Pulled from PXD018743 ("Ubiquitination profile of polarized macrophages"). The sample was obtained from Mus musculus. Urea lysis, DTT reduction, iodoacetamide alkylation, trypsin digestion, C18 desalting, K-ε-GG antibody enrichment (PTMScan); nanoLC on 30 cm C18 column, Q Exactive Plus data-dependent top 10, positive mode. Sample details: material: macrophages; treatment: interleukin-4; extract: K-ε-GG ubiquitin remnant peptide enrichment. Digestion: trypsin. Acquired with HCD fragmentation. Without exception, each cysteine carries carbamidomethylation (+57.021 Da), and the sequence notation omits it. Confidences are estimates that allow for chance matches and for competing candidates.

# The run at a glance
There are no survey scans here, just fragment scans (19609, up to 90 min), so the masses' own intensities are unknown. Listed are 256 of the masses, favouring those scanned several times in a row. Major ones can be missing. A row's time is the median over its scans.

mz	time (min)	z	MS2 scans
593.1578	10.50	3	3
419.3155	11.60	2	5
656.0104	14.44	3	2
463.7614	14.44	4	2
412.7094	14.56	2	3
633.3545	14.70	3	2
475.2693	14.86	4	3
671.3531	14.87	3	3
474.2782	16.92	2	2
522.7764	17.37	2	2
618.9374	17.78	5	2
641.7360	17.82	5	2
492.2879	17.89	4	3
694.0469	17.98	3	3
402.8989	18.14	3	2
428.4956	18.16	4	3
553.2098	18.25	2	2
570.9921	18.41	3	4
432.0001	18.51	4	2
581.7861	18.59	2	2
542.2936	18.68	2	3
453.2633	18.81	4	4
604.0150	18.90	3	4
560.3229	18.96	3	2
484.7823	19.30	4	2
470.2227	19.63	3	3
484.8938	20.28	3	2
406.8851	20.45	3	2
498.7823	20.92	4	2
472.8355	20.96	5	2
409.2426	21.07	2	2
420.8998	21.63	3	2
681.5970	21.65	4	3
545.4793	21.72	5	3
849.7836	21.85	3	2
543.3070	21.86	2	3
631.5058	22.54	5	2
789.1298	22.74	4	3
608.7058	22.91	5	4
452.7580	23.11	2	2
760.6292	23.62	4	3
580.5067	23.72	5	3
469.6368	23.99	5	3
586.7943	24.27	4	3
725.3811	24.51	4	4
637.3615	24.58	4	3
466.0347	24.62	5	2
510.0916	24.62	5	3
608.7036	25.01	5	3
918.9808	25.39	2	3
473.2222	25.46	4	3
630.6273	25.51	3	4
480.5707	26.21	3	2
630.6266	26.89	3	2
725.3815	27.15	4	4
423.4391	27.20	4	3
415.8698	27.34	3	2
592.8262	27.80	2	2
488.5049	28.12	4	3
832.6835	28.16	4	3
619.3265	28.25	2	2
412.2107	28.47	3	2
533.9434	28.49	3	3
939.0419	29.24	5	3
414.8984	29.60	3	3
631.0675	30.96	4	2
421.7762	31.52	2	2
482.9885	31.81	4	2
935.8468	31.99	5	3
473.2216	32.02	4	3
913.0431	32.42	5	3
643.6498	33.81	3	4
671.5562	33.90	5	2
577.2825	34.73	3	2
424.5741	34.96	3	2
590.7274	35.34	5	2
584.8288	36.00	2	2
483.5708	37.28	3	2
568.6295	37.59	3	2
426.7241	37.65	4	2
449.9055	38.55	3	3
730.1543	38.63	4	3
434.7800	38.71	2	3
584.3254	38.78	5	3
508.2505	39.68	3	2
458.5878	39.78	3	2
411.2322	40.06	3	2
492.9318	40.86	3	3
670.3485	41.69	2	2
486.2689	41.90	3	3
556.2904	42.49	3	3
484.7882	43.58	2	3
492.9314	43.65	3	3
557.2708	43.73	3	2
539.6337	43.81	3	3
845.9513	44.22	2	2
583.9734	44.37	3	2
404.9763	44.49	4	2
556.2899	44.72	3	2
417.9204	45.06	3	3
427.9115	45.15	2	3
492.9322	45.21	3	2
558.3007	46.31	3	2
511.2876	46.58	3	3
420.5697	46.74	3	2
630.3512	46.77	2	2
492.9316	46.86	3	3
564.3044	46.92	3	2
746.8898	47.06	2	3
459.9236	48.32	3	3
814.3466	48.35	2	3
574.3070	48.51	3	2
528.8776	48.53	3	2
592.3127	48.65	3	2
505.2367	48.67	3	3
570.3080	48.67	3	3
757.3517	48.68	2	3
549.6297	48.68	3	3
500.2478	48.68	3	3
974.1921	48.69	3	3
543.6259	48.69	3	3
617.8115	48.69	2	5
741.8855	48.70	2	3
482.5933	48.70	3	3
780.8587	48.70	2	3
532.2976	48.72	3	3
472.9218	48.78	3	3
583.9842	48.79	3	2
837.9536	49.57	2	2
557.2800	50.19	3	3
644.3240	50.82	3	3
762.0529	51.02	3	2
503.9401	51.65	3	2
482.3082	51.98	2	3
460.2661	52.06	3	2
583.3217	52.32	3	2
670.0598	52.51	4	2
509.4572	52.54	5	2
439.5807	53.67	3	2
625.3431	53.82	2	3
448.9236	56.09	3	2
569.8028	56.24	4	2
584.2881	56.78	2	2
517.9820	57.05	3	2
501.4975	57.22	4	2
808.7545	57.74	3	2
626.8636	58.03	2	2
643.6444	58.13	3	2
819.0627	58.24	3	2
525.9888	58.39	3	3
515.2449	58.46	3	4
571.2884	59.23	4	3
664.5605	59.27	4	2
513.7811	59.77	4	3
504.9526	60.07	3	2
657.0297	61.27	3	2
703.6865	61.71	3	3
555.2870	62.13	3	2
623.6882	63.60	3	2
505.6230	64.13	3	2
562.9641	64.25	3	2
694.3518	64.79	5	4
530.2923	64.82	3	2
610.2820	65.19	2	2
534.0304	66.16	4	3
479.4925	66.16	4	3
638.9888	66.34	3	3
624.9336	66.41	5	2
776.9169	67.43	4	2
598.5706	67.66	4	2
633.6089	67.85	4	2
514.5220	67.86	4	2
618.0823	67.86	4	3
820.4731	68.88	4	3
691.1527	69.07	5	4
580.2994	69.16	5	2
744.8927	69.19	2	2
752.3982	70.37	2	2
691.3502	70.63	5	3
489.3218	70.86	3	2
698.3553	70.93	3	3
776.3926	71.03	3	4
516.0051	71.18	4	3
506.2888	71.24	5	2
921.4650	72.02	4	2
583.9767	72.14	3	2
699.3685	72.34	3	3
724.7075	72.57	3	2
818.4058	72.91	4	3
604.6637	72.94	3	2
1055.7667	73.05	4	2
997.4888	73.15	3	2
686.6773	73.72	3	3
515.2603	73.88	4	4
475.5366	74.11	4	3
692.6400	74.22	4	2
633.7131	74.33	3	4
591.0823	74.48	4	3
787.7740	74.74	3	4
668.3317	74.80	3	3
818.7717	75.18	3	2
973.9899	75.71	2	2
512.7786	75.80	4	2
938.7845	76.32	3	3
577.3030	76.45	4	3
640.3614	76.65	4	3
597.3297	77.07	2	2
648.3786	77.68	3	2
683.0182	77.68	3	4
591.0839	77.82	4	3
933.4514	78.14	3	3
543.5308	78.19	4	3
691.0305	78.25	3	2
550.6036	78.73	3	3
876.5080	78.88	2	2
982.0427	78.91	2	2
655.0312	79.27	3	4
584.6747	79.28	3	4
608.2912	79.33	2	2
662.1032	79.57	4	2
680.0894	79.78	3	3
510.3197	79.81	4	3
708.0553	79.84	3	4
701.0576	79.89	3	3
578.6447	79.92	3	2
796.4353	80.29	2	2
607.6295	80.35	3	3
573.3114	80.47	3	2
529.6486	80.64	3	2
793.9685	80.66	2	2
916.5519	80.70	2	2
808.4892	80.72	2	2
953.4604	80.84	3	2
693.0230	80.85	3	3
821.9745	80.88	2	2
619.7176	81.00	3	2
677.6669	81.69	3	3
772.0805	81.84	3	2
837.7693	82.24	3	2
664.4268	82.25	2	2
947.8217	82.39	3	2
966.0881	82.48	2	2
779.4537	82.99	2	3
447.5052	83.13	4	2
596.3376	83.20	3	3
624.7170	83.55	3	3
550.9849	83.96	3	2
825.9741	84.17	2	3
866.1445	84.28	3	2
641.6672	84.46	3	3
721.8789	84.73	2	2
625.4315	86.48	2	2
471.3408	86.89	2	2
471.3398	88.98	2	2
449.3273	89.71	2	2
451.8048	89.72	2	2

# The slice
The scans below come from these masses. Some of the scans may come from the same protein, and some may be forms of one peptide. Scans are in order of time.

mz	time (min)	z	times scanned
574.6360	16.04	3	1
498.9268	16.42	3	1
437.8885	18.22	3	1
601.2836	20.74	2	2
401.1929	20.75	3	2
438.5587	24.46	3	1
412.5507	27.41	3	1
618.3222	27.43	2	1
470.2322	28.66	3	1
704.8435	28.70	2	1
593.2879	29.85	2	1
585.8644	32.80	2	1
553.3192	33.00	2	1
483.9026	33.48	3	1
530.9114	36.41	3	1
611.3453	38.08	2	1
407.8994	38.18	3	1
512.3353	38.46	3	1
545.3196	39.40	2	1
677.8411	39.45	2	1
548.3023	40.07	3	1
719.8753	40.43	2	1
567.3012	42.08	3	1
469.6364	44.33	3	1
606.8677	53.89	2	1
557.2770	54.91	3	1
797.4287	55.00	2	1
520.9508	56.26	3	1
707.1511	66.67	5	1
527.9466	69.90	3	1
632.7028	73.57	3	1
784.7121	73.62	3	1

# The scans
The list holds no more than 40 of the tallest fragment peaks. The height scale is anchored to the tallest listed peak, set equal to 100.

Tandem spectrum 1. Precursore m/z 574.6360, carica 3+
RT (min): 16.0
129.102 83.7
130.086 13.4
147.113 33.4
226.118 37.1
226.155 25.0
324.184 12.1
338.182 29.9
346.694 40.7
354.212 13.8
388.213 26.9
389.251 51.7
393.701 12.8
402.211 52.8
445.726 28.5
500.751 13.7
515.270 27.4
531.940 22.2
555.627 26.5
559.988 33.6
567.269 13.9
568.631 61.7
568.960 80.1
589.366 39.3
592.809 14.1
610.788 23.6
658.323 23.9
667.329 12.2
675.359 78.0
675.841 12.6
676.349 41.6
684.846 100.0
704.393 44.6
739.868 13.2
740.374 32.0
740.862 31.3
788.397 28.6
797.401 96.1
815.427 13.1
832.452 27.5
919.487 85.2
Fragment matches: 129.102 -> y1-H2O | 130.086 -> y1-NH3 | 147.113 -> y1 | 226.118 -> PQ internal | 226.155 -> b2 | 338.182 -> b6 2+ | 354.212 -> b3 | 389.251 -> y2 | 393.701 -> b7-NH3 2+ | 402.211 -> b7 2+ | 445.726 -> b8 2+ | 500.751 -> b9-H2O 2+ | 515.270 -> y8-H2O 2+ | 531.940 -> y13 3+ | 567.269 -> b10 2+ | 568.631 -> parent-H2O 3+ | 568.960 -> parent-NH3 3+ | 589.366 -> y4 | 592.809 -> y9 2+ | 610.788 -> b11 2+ | 667.329 -> b12 2+ | 675.359 -> b6 | 675.841 -> y11-H2O 2+ | 684.846 -> y11 2+ | 704.393 -> y5 | 739.868 -> y12-H2O 2+ | 788.397 -> b13 2+ | 797.401 -> y13 2+ | 815.427 -> y6-NH3 | 832.452 -> y6 | 919.487 -> y7
Proposed peptide: KPQPSHQSQDSLK[GG]K - 0.99
Protein: Membrane-spanning 4-domains subfamily A member 6D (Ms4a6d, Q99N07)

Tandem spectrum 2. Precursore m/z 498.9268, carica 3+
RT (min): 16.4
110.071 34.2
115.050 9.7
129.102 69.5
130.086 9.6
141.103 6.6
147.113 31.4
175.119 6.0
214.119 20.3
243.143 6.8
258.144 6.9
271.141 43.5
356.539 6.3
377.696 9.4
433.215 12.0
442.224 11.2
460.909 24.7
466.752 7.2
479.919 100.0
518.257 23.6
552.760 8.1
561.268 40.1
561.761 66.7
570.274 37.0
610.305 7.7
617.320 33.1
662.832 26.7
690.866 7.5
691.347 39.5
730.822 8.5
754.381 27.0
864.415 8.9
Fragment matches: 110.071 -> H immonium | 129.102 -> y1-H2O | 130.086 -> y1-NH3 | 147.113 -> y1 | 258.144 -> y2-H2O | 377.696 -> y6 2+ | 433.215 -> y7-NH3 2+ | 518.257 -> y4 | 561.268 -> y9-H2O 2+ | 561.761 -> y9-NH3 2+ | 570.274 -> y9 2+ | 610.305 -> b9 2+ | 617.320 -> y5 | 691.347 -> y10 2+ | 754.381 -> y6
Proposed peptide: LK[GG]QEQHVQNEK - 0.99
Protein: cAMP-dependent protein kinase catalytic subunit PRKX (Prkx, Q922R0)

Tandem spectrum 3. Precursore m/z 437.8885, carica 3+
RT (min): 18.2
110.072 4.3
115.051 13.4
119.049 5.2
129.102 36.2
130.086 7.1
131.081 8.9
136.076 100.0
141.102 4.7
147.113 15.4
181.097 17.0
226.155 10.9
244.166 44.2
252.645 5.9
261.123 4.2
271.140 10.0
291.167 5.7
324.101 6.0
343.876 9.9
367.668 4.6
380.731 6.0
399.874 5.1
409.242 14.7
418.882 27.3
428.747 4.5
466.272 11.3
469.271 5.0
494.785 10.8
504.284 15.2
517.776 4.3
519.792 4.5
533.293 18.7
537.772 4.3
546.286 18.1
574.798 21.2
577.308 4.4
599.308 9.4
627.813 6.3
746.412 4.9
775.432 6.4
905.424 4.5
Fragment matches: 129.102 -> y1-H2O | 130.086 -> y1-NH3 | 136.076 -> Y immonium | 147.113 -> y1 | 226.155 -> y2-H2O | 244.166 -> y2 | 252.645 -> y4 2+ | 261.123 -> PY internal | 324.101 -> b2 | 494.785 -> y7 2+ | 504.284 -> y4 | 574.798 -> y8 2+ | 746.412 -> y6 | 905.424 -> b6
Proposed peptide: YCK[GG]NKPYPK - 0.60; else YCKNK[GG]PYPK - 0.35
Localization is not certain.
Protein: Large ribosomal subunit protein uL16 (Rpl10, Q6ZWV3) (or a close relative)

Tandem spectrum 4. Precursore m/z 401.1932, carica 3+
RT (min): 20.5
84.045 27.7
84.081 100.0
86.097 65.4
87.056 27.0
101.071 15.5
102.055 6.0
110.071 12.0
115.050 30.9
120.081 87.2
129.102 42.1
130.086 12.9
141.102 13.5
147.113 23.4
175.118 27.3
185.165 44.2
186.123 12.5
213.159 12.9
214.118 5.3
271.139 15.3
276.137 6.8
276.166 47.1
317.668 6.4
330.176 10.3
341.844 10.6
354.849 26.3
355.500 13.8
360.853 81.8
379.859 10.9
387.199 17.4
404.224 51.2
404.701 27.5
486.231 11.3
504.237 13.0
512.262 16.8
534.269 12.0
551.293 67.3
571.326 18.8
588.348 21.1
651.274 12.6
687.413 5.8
Fragment matches: 84.045 -> Q-NH3 immonium | 101.071 -> Q immonium | 120.081 -> F immonium | 175.118 -> y1 | 276.166 -> y2 | 330.176 -> b2 | 379.859 -> parent-CH4SO 3+ | 387.199 -> y3-NH3 | 404.224 -> y3 | 486.231 -> b4-H2O | 504.237 -> b4 | 534.269 -> y4-NH3 | 551.293 -> y4 | 651.274 -> b5
Proposed peptide: SK[GG]SSM[Oxidation]FQTR - 0.99
Protein: Platelet glycoprotein 4 (Cd36, Q08857)

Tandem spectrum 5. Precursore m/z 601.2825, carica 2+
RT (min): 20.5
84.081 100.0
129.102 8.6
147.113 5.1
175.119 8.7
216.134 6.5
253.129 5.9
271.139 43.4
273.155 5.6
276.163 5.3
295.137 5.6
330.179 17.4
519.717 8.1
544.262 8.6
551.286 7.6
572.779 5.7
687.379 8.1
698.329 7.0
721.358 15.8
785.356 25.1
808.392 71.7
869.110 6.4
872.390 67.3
Same neutral mass as scan 4, at another charge and at about the same time. The peaks in common include scan 4's b2, y1, y2 and y4.
Fragment matches: 175.119 -> y1 | 276.163 -> y2 | 330.179 -> b2 | 551.286 -> y4 | 698.329 -> y5 | 721.358 -> y6-CH4SO | 785.356 -> y6 | 808.392 -> y7-CH4SO | 872.390 -> y7
Proposed peptide: SK[GG]SSM[Oxidation]FQTR - 0.99
Protein: Platelet glycoprotein 4 (Cd36, Q08857)

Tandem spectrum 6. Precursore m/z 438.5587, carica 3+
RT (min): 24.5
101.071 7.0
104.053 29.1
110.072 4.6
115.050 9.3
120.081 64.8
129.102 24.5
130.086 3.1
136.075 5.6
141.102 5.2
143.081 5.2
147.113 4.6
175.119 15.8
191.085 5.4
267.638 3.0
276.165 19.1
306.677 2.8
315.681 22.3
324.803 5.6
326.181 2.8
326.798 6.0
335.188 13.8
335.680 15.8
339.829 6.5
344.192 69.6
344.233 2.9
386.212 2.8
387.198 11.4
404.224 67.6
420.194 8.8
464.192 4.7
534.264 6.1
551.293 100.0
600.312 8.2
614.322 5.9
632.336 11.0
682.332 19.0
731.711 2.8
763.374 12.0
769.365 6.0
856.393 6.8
Against scan 4, this peptide measures about 112.10 Da heavier. The peaks in common include that scan's y1, y2, y3 and y4. Shifted by that mass: scan 4's b5 to 763.374 (b6 here).
Fragment matches: 101.071 -> Q immonium | 104.053 -> M immonium | 120.081 -> F immonium | 175.119 -> y1 | 267.638 -> y4-NH3 2+ | 276.165 -> y2 | 386.212 -> y3-H2O | 387.198 -> y3-NH3 | 404.224 -> y3 | 420.194 -> y7-NH3 2+ | 534.264 -> y4-NH3 | 551.293 -> y4 | 614.322 -> b5-H2O | 632.336 -> b5 | 682.332 -> y5 | 763.374 -> b6 | 769.365 -> y6 | 856.393 -> y7
Proposed peptide: KSK[GG]SSMFQTR - 0.90; else K[GG]SKSSMFQTR - 0.05
Localization is not certain.
Protein: Platelet glycoprotein 4 (Cd36, Q08857)

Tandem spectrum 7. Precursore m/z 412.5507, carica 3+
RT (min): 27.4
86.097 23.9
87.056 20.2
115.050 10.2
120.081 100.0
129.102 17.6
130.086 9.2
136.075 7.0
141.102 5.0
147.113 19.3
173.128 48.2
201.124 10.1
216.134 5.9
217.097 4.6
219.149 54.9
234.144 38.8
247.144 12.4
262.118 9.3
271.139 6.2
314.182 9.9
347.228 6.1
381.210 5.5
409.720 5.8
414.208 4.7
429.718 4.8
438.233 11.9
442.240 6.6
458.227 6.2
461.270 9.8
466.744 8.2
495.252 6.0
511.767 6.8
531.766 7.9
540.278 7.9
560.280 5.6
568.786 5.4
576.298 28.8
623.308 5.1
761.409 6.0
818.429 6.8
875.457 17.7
Fragment matches: 86.097 -> L/I immonium | 87.056 -> N immonium | 120.081 -> F immonium | 129.102 -> y1-H2O | 130.086 -> y1-NH3 | 147.113 -> y1 | 173.128 -> IS-CO internal | 201.124 -> IS internal | 216.134 -> y2-H2O | 219.149 -> a2 | 234.144 -> y2 | 247.144 -> b2 | 262.118 -> FN internal | 347.228 -> y3 | 409.720 -> y6 2+ | 414.208 -> NGK[GG] internal | 429.718 -> y7-NH3 2+ | 438.233 -> y7 2+ | 461.270 -> y4 | 495.252 -> y8 2+ | 568.786 -> y9 2+ | 576.298 -> y5 | 818.429 -> y6 | 875.457 -> y7
Proposed peptide: VFNGK[GG]DNISK - 0.99
Protein: Platelet glycoprotein 4 (Cd36, Q08857)

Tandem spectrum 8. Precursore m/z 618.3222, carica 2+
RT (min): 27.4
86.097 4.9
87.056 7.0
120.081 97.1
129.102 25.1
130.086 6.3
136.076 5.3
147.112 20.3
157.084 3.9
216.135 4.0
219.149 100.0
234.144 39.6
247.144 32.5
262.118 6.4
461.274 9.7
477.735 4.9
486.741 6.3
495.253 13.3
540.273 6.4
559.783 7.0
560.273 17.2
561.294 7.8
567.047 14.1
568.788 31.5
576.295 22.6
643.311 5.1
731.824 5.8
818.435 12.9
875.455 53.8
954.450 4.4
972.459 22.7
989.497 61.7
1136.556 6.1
The same neutral mass as scan 7, at another charge and at about the same time. Shared peaks include that scan's y1, y2, y4, y5, y6, y7, y8 2+ and y9 2+.
Fragment matches: 86.097 -> L/I immonium | 87.056 -> N immonium | 120.081 -> F immonium | 129.102 -> y1-H2O | 130.086 -> y1-NH3 | 147.112 -> y1 | 216.135 -> y2-H2O | 219.149 -> a2 | 234.144 -> y2 | 247.144 -> b2 | 262.118 -> FN internal | 461.274 -> y4 | 486.741 -> y8-NH3 2+ | 495.253 -> y8 2+ | 559.783 -> y9-H2O 2+ | 560.273 -> y9-NH3 2+ | 568.788 -> y9 2+ | 576.295 -> y5 | 818.435 -> y6 | 875.455 -> y7 | 989.497 -> y8 | 1136.556 -> y9
Proposed peptide: VFNGK[GG]DNISK - 0.99
Protein: Platelet glycoprotein 4 (Cd36, Q08857)

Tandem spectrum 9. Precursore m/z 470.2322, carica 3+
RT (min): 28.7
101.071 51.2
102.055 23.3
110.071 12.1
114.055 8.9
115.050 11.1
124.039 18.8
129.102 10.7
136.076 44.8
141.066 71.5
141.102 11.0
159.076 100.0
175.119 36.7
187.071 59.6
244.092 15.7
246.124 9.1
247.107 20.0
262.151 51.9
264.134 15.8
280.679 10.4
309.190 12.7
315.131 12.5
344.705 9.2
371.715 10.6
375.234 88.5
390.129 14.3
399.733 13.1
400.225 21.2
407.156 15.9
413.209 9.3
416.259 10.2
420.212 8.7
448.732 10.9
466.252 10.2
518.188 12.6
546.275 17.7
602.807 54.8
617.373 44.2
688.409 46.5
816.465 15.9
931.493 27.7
Fragment matches: 101.071 -> Q immonium | 102.055 -> E immonium | 136.076 -> Y immonium | 159.076 -> a2 | 175.119 -> y1 | 187.071 -> b2 | 244.092 -> DQ internal | 262.151 -> y2 | 309.190 -> y4 2+ | 315.131 -> b3 | 344.705 -> y5 2+ | 375.234 -> y3 | 399.733 -> y6-H2O 2+ | 400.225 -> y6-NH3 2+ | 407.156 -> QYD internal | 466.252 -> y7 2+ | 602.807 -> y9-H2O 2+ | 617.373 -> y4 | 688.409 -> y5 | 816.465 -> y6 | 931.493 -> y7
Proposed peptide: GEQYDQAK[GG]LSR - 0.99
Protein: CCR4-NOT transcription complex subunit 1 (Cnot1, Q6ZQ08)

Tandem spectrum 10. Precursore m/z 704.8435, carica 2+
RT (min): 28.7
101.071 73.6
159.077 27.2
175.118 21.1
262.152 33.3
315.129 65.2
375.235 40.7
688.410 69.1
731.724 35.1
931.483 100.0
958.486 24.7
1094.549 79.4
The same neutral mass as scan 9, in a different charge state and at about the same time. The peaks in common include that scan's b3, y1, y2, y3, y5 and y7.
Fragment matches: 101.071 -> Q immonium | 159.077 -> a2 | 175.118 -> y1 | 262.152 -> y2 | 315.129 -> b3 | 375.235 -> y3 | 688.410 -> y5 | 931.483 -> y7 | 1094.549 -> y8
Proposed peptide: GEQYDQAK[GG]LSR - 0.99
Protein: CCR4-NOT transcription complex subunit 1 (Cnot1, Q6ZQ08)

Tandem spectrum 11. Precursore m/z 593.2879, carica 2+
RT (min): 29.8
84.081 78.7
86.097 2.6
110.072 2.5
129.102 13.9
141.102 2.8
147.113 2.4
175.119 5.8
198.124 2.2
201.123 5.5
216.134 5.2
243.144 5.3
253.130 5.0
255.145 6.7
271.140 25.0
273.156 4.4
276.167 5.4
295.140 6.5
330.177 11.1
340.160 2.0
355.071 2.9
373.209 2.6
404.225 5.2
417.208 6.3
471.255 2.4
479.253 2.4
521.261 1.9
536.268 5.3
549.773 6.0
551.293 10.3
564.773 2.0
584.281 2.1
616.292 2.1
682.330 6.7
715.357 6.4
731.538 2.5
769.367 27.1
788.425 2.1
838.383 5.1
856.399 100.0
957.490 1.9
Against scan 5, the neutral mass is about 15.99 Da lighter. The peaks in common include that scan's b2, y1, y2 and y4. Moved by the same mass: scan 5's y5 to 682.330, y6 to 769.367, y7 to 856.399.
Fragment matches: 175.119 -> y1 | 276.167 -> y2 | 330.177 -> b2 | 404.225 -> y3 | 417.208 -> b3 | 549.773 -> y8 2+ | 551.293 -> y4 | 584.281 -> parent-H2O 2+ | 682.330 -> y5 | 769.367 -> y6 | 838.383 -> y7-H2O | 856.399 -> y7
Proposed peptide: SK[GG]SSMFQTR - 0.99
Protein: Platelet glycoprotein 4 (Cd36, Q08857)

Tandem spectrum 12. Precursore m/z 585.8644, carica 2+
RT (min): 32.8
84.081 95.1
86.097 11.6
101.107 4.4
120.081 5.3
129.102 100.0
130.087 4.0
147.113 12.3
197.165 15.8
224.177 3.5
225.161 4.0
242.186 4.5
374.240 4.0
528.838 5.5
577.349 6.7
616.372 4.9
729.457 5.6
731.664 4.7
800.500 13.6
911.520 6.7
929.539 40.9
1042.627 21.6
Fragment matches: 84.081 -> K-NH3 immonium | 86.097 -> L/I immonium | 101.107 -> a1 | 129.102 -> y1-H2O | 130.087 -> y1-NH3 | 147.113 -> y1 | 224.177 -> b2-H2O | 225.161 -> b2-NH3 | 242.186 -> b2 | 374.240 -> y3 | 577.349 -> parent-NH3 2+ | 616.372 -> y4 | 729.457 -> y5 | 800.500 -> y6 | 911.520 -> b7 | 929.539 -> y7 | 1042.627 -> y8
Proposed peptide: KIEALK[GG]NLK - 0.99
Protein: Platelet glycoprotein 4 (Cd36, Q08857)

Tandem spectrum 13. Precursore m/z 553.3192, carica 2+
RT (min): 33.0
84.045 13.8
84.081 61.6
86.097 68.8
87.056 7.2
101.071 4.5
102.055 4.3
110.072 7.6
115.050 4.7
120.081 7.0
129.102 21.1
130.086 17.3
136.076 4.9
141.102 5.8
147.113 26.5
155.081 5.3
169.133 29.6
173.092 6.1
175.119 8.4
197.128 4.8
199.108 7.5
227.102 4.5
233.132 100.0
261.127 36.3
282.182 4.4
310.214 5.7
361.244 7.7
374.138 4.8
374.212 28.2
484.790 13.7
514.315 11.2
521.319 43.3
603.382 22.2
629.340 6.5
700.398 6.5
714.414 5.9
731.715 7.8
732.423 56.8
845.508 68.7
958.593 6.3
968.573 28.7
Fragment matches: 84.045 -> E-H2O immonium | 84.081 -> K-NH3 immonium | 86.097 -> L/I immonium | 102.055 -> E immonium | 129.102 -> y1-H2O | 130.086 -> y1-NH3 | 147.113 -> y1 | 197.128 -> b2-CH4SO | 233.132 -> a2 | 261.127 -> b2 | 310.214 -> b3-CH4SO | 361.244 -> y3 | 374.212 -> b3 | 521.319 -> parent-CH4SO 2+ | 603.382 -> y4 | 714.414 -> y5-H2O | 732.423 -> y5 | 845.508 -> y6 | 958.593 -> y7
Proposed peptide: M[Oxidation]LIEK[GG]TIK - 0.99
Protein: Platelet glycoprotein 4 (Cd36, Q08857)

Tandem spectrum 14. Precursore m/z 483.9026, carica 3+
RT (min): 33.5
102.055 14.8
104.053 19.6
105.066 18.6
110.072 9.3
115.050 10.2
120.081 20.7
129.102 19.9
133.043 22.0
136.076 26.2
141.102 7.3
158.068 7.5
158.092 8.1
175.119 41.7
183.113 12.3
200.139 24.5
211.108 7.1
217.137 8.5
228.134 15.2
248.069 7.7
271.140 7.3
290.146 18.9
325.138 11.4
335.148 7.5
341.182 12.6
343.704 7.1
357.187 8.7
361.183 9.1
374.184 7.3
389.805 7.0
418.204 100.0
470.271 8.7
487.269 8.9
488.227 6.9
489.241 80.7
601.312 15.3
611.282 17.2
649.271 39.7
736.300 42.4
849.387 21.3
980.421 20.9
Fragment matches: 104.053 -> M immonium | 133.043 -> C(cam) immonium | 158.092 -> y1-NH3 | 175.119 -> y1 | 200.139 -> a2 | 211.108 -> b2-NH3 | 228.134 -> b2 | 248.069 -> SC internal | 290.146 -> y2 | 325.138 -> y6 2+ | 357.187 -> NK[GG] internal | 361.183 -> y3 | 374.184 -> K[GG]M internal | 418.204 -> y4 | 470.271 -> b3 | 487.269 -> K[GG]ML internal | 488.227 -> NK[GG]M internal | 489.241 -> y5 | 601.312 -> b4 | 649.271 -> y6 | 736.300 -> y7 | 849.387 -> y8 | 980.421 -> y9
Proposed peptide: INK[GG]MLSCAGADR - 0.99
Protein: Large ribosomal subunit protein uL16 (Rpl10, Q6ZWV3) (or a close relative)

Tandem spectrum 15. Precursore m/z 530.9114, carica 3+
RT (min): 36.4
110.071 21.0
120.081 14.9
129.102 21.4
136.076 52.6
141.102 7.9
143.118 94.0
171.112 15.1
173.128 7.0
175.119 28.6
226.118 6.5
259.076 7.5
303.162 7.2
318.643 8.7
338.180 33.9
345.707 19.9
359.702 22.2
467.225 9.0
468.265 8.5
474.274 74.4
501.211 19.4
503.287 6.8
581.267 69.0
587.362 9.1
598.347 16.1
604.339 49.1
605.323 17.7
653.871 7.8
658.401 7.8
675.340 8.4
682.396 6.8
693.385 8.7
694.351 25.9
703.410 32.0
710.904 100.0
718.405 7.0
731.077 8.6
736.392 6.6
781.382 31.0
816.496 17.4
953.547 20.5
Fragment matches: 136.076 -> Y immonium | 175.119 -> y1 | 259.076 -> b2-H2O | 338.180 -> y2 | 467.225 -> y3 | 501.211 -> b3-H2O | 581.267 -> y4 | 694.351 -> y5 | 781.382 -> y6
Proposed peptide: EM[Oxidation]K[GG]YQSLNEYR - 0.99
Protein: Prostaglandin G/H synthase 2 (Ptgs2, Q05769)

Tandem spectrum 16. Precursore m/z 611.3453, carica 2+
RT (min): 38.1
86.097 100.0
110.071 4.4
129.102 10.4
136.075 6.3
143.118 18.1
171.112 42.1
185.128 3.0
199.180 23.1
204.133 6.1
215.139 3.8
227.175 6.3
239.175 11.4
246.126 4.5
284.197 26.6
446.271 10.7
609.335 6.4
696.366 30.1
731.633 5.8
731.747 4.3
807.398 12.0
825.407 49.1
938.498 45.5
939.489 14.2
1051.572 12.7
Fragment matches: 86.097 -> L/I immonium | 129.102 -> y1-H2O | 136.075 -> Y immonium | 143.118 -> a2 | 171.112 -> b2 | 185.128 -> AI internal | 199.180 -> II-CO internal | 204.133 -> y2 | 227.175 -> II internal | 284.197 -> b3 | 446.271 -> y3 | 609.335 -> y4 | 696.366 -> y5 | 807.398 -> y6-H2O | 825.407 -> y6 | 938.498 -> y7 | 1051.572 -> y8
Proposed peptide: VAIIESYK[GG]GK - 0.99
Protein: Platelet glycoprotein 4 (Cd36, Q08857)

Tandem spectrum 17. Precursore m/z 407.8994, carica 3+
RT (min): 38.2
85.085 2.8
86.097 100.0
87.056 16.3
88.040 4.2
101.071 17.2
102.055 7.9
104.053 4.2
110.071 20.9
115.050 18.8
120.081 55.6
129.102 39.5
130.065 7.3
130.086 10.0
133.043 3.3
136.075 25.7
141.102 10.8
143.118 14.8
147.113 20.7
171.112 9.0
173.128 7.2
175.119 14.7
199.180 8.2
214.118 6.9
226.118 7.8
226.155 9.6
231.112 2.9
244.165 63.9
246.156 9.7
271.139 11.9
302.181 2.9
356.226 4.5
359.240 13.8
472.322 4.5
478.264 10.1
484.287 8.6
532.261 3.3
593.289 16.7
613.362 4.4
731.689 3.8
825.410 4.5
Fragment matches: 86.097 -> L/I immonium | 102.055 -> E immonium | 129.102 -> y1-H2O | 130.086 -> y1-NH3 | 136.075 -> Y immonium | 143.118 -> a2 | 147.113 -> y1 | 171.112 -> b2 | 613.362 -> b6 | 825.410 -> y6
Proposed peptide: VAIIESYK[GG]GK - 0.90
Protein: Platelet glycoprotein 4 (Cd36, Q08857)

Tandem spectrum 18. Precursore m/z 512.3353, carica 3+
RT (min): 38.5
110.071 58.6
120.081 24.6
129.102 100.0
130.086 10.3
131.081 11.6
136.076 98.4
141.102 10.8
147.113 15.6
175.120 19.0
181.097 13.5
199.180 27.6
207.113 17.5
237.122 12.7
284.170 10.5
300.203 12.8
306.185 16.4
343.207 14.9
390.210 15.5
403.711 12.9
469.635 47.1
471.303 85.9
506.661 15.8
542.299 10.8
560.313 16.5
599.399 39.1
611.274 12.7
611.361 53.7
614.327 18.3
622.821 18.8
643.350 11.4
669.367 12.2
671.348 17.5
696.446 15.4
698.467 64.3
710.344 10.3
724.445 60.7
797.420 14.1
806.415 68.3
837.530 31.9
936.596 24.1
Fragment matches: 129.102 -> y1-H2O | 130.086 -> y1-NH3 | 147.113 -> y1 | 300.203 -> y5 2+ | 306.185 -> b5 2+ | 471.303 -> y4 | 506.661 -> parent-NH3 3+ | 599.399 -> y5 | 611.361 -> b5 | 698.467 -> y6 | 724.445 -> b6 | 837.530 -> b7 | 936.596 -> b8
Proposed peptide: RLQVNILVKPARK - 0.99
Protein: Platelet glycoprotein 4 (Cd36, Q08857)

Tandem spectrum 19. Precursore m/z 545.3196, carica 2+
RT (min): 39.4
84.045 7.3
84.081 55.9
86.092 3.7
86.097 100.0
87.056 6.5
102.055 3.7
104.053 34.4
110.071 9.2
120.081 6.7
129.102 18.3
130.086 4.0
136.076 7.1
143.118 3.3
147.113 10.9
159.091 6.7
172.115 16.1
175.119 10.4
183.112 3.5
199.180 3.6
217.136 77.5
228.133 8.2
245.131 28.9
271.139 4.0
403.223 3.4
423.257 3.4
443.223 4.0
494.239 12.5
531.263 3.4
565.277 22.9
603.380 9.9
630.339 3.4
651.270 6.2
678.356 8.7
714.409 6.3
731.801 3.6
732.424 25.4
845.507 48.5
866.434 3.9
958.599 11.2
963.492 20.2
Against scan 13, the neutral mass is about 16.00 Da lighter. Recurring here: scan 13's y1, y4, y5, y6 and y7. Shifted by that mass: scan 13's b2 to 245.131.
Fragment matches: 84.045 -> E-H2O immonium | 84.081 -> K-NH3 immonium | 86.097 -> L/I immonium | 102.055 -> E immonium | 104.053 -> M immonium | 129.102 -> y1-H2O | 130.086 -> y1-NH3 | 147.113 -> y1 | 217.136 -> a2 | 245.131 -> b2 | 423.257 -> y6 2+ | 603.380 -> y4 | 714.409 -> y5-H2O | 732.424 -> y5 | 845.507 -> y6 | 958.599 -> y7
Proposed peptide: MLIEK[GG]TIK - 0.99
Protein: Platelet glycoprotein 4 (Cd36, Q08857)

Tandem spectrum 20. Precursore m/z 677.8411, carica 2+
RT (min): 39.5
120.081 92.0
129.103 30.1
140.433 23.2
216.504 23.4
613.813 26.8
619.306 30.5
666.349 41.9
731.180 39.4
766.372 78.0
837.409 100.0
Fragment matches: 120.081 -> F immonium | 129.103 -> y1-H2O | 613.813 -> y10 2+ | 619.306 -> y6 | 766.372 -> y7 | 837.409 -> b7
Proposed peptide: GAFK[GG]AFTGEGQK - 0.90
Protein: NSFL1 cofactor p47 (Nsfl1c, Q9CZ44)

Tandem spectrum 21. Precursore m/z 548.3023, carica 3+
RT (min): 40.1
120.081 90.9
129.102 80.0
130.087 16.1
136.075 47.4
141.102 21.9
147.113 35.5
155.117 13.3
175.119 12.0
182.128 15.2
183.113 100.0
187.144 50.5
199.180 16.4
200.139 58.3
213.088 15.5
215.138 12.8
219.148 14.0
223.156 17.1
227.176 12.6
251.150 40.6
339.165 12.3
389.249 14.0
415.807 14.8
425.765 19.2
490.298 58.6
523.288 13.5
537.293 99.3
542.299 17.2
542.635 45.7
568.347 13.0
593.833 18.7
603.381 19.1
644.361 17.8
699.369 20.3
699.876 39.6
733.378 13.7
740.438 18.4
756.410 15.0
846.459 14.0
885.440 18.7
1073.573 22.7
Fragment matches: 120.081 -> F immonium | 129.102 -> y1-H2O | 130.087 -> y1-NH3 | 147.113 -> y1 | 187.144 -> TI-CO internal | 200.139 -> a2 | 215.138 -> TI internal | 223.156 -> HI-CO internal | 251.150 -> HI internal | 339.165 -> b3-NH3 | 389.249 -> y2 | 490.298 -> y3 | 537.293 -> y8 2+ | 542.299 -> parent-H2O 3+ | 542.635 -> parent-NH3 3+ | 593.833 -> y9 2+ | 603.381 -> y4 | 644.361 -> y10 2+ | 699.369 -> y11-H2O 2+ | 699.876 -> y11-NH3 2+ | 740.438 -> y5 | 756.410 -> b7-H2O | 885.440 -> b8-H2O | 1073.573 -> y8
Proposed peptide: QVQTIGFEHITK[GG]K - 0.99
Protein: Tubulin-specific chaperone E (Tbce, Q8CIV8)

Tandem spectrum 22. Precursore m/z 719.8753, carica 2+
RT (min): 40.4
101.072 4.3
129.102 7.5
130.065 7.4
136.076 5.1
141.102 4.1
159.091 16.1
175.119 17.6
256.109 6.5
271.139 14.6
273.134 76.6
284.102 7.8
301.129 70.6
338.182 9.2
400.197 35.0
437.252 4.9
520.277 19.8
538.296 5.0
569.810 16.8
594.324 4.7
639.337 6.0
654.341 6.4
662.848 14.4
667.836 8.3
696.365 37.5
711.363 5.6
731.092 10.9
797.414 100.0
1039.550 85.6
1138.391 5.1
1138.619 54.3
Fragment matches: 136.076 -> Y immonium | 159.091 -> W immonium | 175.119 -> y1 | 273.134 -> a2 | 284.102 -> b2-NH3 | 301.129 -> b2 | 338.182 -> y2 | 400.197 -> b3 | 437.252 -> y3 | 520.277 -> y8 2+ | 538.296 -> y4 | 569.810 -> y9 2+ | 654.341 -> y10-NH3 2+ | 662.848 -> y10 2+ | 696.365 -> y6 | 711.363 -> parent-NH3 2+ | 797.414 -> y7 | 1039.550 -> y8 | 1138.619 -> y9
Proposed peptide: NWVK[GG]TGTTVYR - 0.99
Protein: Platelet glycoprotein 4 (Cd36, Q08857)

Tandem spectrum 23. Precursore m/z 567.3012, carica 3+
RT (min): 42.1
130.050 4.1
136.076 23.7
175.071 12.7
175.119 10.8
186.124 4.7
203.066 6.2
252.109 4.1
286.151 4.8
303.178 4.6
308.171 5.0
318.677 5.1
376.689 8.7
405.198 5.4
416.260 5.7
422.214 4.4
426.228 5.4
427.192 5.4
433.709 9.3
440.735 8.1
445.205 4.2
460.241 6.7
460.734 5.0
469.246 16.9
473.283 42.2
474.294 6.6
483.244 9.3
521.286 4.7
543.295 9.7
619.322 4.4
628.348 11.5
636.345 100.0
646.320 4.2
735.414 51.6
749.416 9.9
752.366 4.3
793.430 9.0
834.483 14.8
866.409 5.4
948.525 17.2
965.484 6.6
Fragment matches: 136.076 -> Y immonium | 175.071 -> a2 | 175.119 -> y1 | 203.066 -> b2 | 252.109 -> HN internal | 286.151 -> y2-NH3 | 303.178 -> y2 | 308.171 -> GLH internal | 318.677 -> y5 2+ | 376.689 -> b6 2+ | 416.260 -> y3 | 422.214 -> GLHN internal | 427.192 -> b3-H2O | 433.709 -> b7 2+ | 445.205 -> b3 | 473.283 -> y4 | 483.244 -> b8 2+ | 543.295 -> y9 2+ | 619.322 -> y5-NH3 | 628.348 -> y11 2+ | 636.345 -> y5 | 735.414 -> y6 | 749.416 -> y12 2+ | 752.366 -> b6 | 834.483 -> y7 | 866.409 -> b7 | 948.525 -> y8 | 965.484 -> b8
Proposed peptide: DSK[GG]GLHNVVYGIQR - 0.99
Protein: CCR4-NOT transcription complex subunit 1 (Cnot1, Q6ZQ08)

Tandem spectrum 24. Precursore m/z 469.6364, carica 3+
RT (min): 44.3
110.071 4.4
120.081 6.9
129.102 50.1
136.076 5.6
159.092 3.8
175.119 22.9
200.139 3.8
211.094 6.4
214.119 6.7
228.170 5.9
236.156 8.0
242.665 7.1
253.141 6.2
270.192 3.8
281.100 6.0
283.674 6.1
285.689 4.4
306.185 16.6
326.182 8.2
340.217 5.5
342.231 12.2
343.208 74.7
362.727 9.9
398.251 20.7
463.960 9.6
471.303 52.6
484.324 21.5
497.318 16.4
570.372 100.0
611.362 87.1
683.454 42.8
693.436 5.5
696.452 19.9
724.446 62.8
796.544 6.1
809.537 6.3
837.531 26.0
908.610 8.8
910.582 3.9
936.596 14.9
Against scan 18, this peptide measures about 128.10 Da lighter. The peaks in common include that scan's b5, b5 2+, b6, b7 and b8. Moved by the same mass, divided by the ion's charge: that scan's y4 to 343.208 (y3 here), y5 to 471.303 (y4 here), y5 2+ to 236.156 (y4 2+ here), y6 to 570.372 (y5 here).
Fragment matches: 175.119 -> y1 | 214.119 -> VN internal | 228.170 -> VK internal | 236.156 -> y4 2+ | 270.192 -> b2 | 285.689 -> y5 2+ | 306.185 -> b5 2+ | 326.182 -> y3-NH3 | 342.231 -> y6 2+ | 343.208 -> y3 | 362.727 -> b6 2+ | 398.251 -> b3 | 463.960 -> parent-NH3 3+ | 471.303 -> y4 | 497.318 -> b4 | 570.372 -> y5 | 611.362 -> b5 | 683.454 -> y6 | 696.452 -> a6 | 724.446 -> b6 | 796.544 -> y7 | 809.537 -> a7 | 837.531 -> b7 | 910.582 -> y8 | 936.596 -> b8
Proposed peptide: RLQVNILVKPAR - 0.99
Protein: Platelet glycoprotein 4 (Cd36, Q08857)

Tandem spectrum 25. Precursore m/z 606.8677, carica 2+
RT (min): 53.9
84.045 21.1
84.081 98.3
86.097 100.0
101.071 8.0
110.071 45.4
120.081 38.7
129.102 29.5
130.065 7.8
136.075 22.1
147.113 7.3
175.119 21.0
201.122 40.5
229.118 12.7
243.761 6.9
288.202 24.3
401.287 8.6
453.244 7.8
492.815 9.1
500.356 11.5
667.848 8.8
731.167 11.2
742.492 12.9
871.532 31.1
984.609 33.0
Fragment matches: 84.045 -> E-H2O immonium | 86.097 -> L/I immonium | 175.119 -> y1 | 201.122 -> a2 | 229.118 -> b2 | 288.202 -> y2 | 401.287 -> y3 | 492.815 -> y7 2+ | 500.356 -> y4 | 742.492 -> y5 | 871.532 -> y6 | 984.609 -> y7
Proposed peptide: EVLEK[GG]VLLR - 0.99
Protein: Prostaglandin G/H synthase 2 (Ptgs2, Q05769)

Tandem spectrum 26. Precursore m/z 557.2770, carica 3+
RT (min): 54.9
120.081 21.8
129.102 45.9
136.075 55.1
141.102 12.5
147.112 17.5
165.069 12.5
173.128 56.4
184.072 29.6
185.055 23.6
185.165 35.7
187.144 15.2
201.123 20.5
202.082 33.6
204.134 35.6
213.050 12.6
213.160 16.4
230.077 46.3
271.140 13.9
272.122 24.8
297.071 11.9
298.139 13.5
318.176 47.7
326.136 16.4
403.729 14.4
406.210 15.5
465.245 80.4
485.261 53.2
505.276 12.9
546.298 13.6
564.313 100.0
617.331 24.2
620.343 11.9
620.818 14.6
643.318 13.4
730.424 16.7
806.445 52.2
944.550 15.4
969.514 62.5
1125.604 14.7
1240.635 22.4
Fragment matches: 120.081 -> F immonium | 129.102 -> y1-H2O | 136.075 -> Y immonium | 147.112 -> y1 | 173.128 -> TV-CO internal | 201.123 -> TV internal | 202.082 -> a2 | 204.134 -> y2 | 213.050 -> b2-NH3 | 230.077 -> b2 | 272.122 -> VDG internal | 318.176 -> y3 | 403.729 -> y6 2+ | 406.210 -> YK[GG] internal | 465.245 -> y4 | 485.261 -> y7 2+ | 505.276 -> VYK[GG] internal | 564.313 -> y5 | 620.818 -> y10 2+ | 806.445 -> y6 | 969.514 -> y7 | 1125.604 -> y9 | 1240.635 -> y10
Proposed peptide: NDTVDGVYK[GG]VFNGK - 0.99
Protein: Platelet glycoprotein 4 (Cd36, Q08857)

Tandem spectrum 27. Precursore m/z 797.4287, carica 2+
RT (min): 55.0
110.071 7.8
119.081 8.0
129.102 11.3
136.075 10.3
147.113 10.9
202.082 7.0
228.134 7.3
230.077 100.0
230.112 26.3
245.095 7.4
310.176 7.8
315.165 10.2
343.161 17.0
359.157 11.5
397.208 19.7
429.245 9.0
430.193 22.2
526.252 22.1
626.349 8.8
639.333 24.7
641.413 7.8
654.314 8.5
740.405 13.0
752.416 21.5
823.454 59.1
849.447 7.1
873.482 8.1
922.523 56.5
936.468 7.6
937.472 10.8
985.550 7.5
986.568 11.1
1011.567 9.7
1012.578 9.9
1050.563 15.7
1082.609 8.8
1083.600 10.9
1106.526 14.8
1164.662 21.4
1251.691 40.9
Fragment matches: 129.102 -> y1-H2O | 136.075 -> Y immonium | 147.113 -> y1 | 202.082 -> a2 | 228.134 -> NI internal | 230.077 -> b2 | 310.176 -> y2 | 315.165 -> a3 | 343.161 -> b3 | 397.208 -> y3 | 429.245 -> SK[GG]V internal | 430.193 -> b4 | 526.252 -> y4 | 626.349 -> y10 2+ | 639.333 -> y5 | 654.314 -> b5-H2O | 752.416 -> y6 | 823.454 -> y7 | 922.523 -> y8 | 1164.662 -> y9 | 1251.691 -> y10
Proposed peptide: DNISK[GG]VAIIESYK - 0.99
Protein: Platelet glycoprotein 4 (Cd36, Q08857)

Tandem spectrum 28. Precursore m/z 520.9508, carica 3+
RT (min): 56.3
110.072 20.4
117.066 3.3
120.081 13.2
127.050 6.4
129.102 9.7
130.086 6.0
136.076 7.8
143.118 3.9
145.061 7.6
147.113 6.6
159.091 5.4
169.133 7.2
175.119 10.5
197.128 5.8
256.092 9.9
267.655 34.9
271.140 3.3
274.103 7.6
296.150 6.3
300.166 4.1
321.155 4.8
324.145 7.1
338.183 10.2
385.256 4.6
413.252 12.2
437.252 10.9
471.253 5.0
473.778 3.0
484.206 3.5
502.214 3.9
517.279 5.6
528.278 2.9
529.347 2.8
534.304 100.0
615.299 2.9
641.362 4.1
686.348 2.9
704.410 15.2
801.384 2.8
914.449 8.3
Fragment matches: 117.066 -> a2 | 127.050 -> b2-H2O | 136.076 -> Y immonium | 145.061 -> b2 | 169.133 -> PV-CO internal | 175.119 -> y1 | 197.128 -> PV internal | 256.092 -> b3-H2O | 267.655 -> y4 2+ | 274.103 -> b3 | 300.166 -> K[GG]G internal | 321.155 -> y2-NH3 | 338.183 -> y2 | 413.252 -> LK[GG]G internal | 437.252 -> y3 | 471.253 -> DLK[GG] internal | 473.778 -> y7 2+ | 484.206 -> b5-H2O | 502.214 -> b5 | 517.279 -> y4-NH3 | 528.278 -> DLK[GG]G internal | 534.304 -> y4 | 615.299 -> b6 | 704.410 -> y6
Proposed peptide: GSEIDLK[GG]GIPVYR - 0.99
Protein: Platelet glycoprotein 4 (Cd36, Q08857)

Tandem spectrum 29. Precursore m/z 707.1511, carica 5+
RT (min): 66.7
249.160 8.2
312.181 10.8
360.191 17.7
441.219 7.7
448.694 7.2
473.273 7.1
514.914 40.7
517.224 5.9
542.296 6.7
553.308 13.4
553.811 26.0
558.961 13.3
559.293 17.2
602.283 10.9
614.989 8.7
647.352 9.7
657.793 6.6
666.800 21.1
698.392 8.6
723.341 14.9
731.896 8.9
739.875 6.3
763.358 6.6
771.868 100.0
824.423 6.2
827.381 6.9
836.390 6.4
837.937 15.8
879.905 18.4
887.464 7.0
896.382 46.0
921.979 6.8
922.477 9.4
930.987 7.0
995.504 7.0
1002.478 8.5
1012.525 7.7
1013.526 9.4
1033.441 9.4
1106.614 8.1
Fragment matches: 312.181 -> y2 | 360.191 -> b3 | 441.219 -> y3 | 448.694 -> y7 2+ | 473.273 -> b4 | 514.914 -> y13 3+ | 517.224 -> y8 2+ | 542.296 -> b5-H2O | 558.961 -> b15 3+ | 559.293 -> b15 3+ M+1 | 602.283 -> y10 2+ | 647.352 -> PIEGLH internal | 657.793 -> y11-H2O 2+ | 666.800 -> y11 2+ | 723.341 -> y12 2+ | 731.896 -> b13 2+ | 763.358 -> y13-NH3 2+ | 771.868 -> y13 2+ | 827.381 -> y14-H2O 2+ | 836.390 -> y14 2+ | 837.937 -> b15 2+ | 879.905 -> y15 2+ | 887.464 -> b16 2+ | 896.382 -> y7 | 921.979 -> b17-H2O 2+ | 922.477 -> b17-H2O 2+ M+1 | 930.987 -> b17 2+ | 995.504 -> b18 2+ | 1033.441 -> y8
Proposed peptide: PVYISLPHFLHASPDVSEPIEGLHPNEDEHR - 0.90
Protein: Platelet glycoprotein 4 (Cd36, Q08857)

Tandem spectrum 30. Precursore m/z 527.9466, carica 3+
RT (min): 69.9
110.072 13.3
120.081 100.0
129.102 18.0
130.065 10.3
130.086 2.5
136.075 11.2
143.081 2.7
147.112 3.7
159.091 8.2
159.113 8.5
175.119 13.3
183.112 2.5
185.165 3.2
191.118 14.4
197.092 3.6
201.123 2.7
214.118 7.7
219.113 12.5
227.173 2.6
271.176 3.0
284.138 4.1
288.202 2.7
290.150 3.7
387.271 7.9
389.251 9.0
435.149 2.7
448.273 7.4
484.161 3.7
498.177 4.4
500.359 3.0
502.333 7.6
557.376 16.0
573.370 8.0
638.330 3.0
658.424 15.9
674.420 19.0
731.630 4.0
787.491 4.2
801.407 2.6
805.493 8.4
Fragment matches: 120.081 -> F immonium | 129.102 -> y1-H2O | 130.086 -> y1-NH3 | 147.112 -> y1 | 197.092 -> b2-NH3 | 214.118 -> b2 | 389.251 -> y2 | 435.149 -> FGDD internal | 502.333 -> y3 | 573.370 -> y4 | 674.420 -> y5
Proposed peptide: VNFGDDFLTALK[GG]K - 0.99
Protein: Tubulin-specific chaperone E (Tbce, Q8CIV8)

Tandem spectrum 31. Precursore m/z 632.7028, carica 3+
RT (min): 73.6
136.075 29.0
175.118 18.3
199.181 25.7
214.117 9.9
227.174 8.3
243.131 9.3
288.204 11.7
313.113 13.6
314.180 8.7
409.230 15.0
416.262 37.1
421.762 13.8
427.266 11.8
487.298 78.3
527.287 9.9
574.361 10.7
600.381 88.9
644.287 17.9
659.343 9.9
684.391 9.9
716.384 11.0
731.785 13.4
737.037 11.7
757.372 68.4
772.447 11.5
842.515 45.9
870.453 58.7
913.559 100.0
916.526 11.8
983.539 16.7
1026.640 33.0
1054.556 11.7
Fragment matches: 175.118 -> y1 | 199.181 -> II-CO internal | 227.174 -> II internal | 288.204 -> y2 | 314.180 -> AK[GG] internal | 416.262 -> y3 | 421.762 -> y6 2+ | 427.266 -> IAK[GG] internal | 487.298 -> y4 | 600.381 -> y5 | 644.287 -> b6 | 757.372 -> b7 | 842.515 -> y6 | 870.453 -> b8 | 913.559 -> y7 | 983.539 -> b9 | 1026.640 -> y8
Proposed peptide: ADKAEEIIIAK[GG]IAQLR - 0.99
Protein: Tubulin-specific chaperone E (Tbce, Q8CIV8)

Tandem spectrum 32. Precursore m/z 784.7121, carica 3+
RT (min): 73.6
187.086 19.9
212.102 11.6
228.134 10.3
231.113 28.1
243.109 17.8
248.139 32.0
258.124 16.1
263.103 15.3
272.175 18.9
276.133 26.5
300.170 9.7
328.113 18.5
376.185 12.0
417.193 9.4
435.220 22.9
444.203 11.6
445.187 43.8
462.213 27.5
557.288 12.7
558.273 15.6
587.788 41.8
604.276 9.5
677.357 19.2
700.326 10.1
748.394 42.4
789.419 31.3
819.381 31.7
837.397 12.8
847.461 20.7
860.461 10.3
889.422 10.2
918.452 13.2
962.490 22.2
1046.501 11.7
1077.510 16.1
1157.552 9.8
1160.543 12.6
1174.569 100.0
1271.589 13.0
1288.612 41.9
Fragment matches: 212.102 -> NP internal | 228.134 -> VQ internal | 243.109 -> QN internal | 248.139 -> a2 | 258.124 -> b2-H2O | 263.103 -> FD internal | 272.175 -> WI-CO internal | 276.133 -> b2 | 300.170 -> WI internal | 328.113 -> PDD internal | 376.185 -> IFD internal | 435.220 -> y4 | 444.203 -> b3-H2O | 445.187 -> b3-NH3 | 462.213 -> b3 | 557.288 -> b4-H2O | 558.273 -> b4-NH3 | 587.788 -> y10 2+ | 677.357 -> y5 | 700.326 -> y12-NH3 2+ | 748.394 -> y6 | 819.381 -> b6-H2O | 837.397 -> b6 | 847.461 -> y7 | 889.422 -> y15 2+ | 918.452 -> b7-H2O | 962.490 -> y8 | 1046.501 -> b8-H2O | 1077.510 -> y9 | 1157.552 -> y10-NH3 | 1160.543 -> b9-H2O | 1174.569 -> y10 | 1271.589 -> y11-NH3 | 1288.612 -> y11
Proposed peptide: QFWIFDVQNPDDVAK[GG]NSSK - 0.99
Protein: Platelet glycoprotein 4 (Cd36, Q08857)

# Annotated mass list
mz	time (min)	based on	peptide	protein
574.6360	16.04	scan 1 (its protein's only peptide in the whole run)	KPQPSHQSQDSLK[GG]K	Ms4a6d (rests on one peptide)
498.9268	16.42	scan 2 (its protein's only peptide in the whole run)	LK[GG]QEQHVQNEK	Prkx (rests on one peptide)
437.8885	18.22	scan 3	YCK[GG]NKPYPK (site uncertain)	Rpl10 (or a close relative)
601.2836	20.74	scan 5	SK[GG]SSM[Oxidation]FQTR	Cd36
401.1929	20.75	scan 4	SK[GG]SSM[Oxidation]FQTR	Cd36
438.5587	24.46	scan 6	KSK[GG]SSMFQTR (site uncertain)	Cd36
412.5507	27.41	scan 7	VFNGK[GG]DNISK	Cd36
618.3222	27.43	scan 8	VFNGK[GG]DNISK	Cd36
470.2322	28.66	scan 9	GEQYDQAK[GG]LSR	Cnot1
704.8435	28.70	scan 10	GEQYDQAK[GG]LSR	Cnot1
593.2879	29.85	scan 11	SK[GG]SSMFQTR	Cd36
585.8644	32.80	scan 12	KIEALK[GG]NLK	Cd36
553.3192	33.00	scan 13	M[Oxidation]LIEK[GG]TIK	Cd36
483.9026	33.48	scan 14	INK[GG]MLSCAGADR	Rpl10 (or a close relative)
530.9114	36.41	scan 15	EM[Oxidation]K[GG]YQSLNEYR	Ptgs2
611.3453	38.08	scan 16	VAIIESYK[GG]GK	Cd36
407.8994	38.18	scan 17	VAIIESYK[GG]GK	Cd36
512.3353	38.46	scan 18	RLQVNILVKPARK	Cd36
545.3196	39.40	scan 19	MLIEK[GG]TIK	Cd36
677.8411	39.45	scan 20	GAFK[GG]AFTGEGQK	Nsfl1c
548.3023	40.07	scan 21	QVQTIGFEHITK[GG]K	Tbce
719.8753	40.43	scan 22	NWVK[GG]TGTTVYR	Cd36
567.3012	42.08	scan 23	DSK[GG]GLHNVVYGIQR	Cnot1
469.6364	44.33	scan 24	RLQVNILVKPAR	Cd36
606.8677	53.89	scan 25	EVLEK[GG]VLLR	Ptgs2
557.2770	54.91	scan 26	NDTVDGVYK[GG]VFNGK	Cd36
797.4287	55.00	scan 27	DNISK[GG]VAIIESYK	Cd36
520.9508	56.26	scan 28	GSEIDLK[GG]GIPVYR	Cd36
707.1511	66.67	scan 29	PVYISLPHFLHASPDVSEPIEGLHPNEDEHR	Cd36
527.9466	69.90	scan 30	VNFGDDFLTALK[GG]K	Tbce
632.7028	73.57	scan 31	ADKAEEIIIAK[GG]IAQLR	Tbce
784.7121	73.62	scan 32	QFWIFDVQNPDDVAK[GG]NSSK	Cd36

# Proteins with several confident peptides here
- Scans 3 and 14: 2 peptides of Large ribosomal subunit protein uL16 (Rpl10, Q6ZWV3). These scans cover residues 11-19 and 99-110 of its 214 residues. Each could also come from a close relative.
- Scans 4, 5, 6, 7, 8, 11, 12, 13, 16, 17, 18, 19, 22, 24, 26, 27, 28, 29 and 32: 14 peptides of Platelet glycoprotein 4 (Cd36, Q08857). These scans cover residues 32-39, 53-82, 164-173, 205-233, 280-292, 338-368 and 386-406 of its 472 residues.
- Scans 9, 10 and 23: 2 peptides of CCR4-NOT transcription complex subunit 1 (Cnot1, Q6ZQ08). These scans cover residues 370-383 and 549-559 of its 2375 residues.
- Scans 15 and 25: 2 peptides of Prostaglandin G/H synthase 2 (Ptgs2, Q05769). These scans cover residues 162-170 and 443-453 of its 604 residues.
- Scans 21, 30 and 31: 3 peptides of Tubulin-specific chaperone E (Tbce, Q8CIV8). These scans cover residues 75-87, 110-122 and 348-363 of its 524 residues.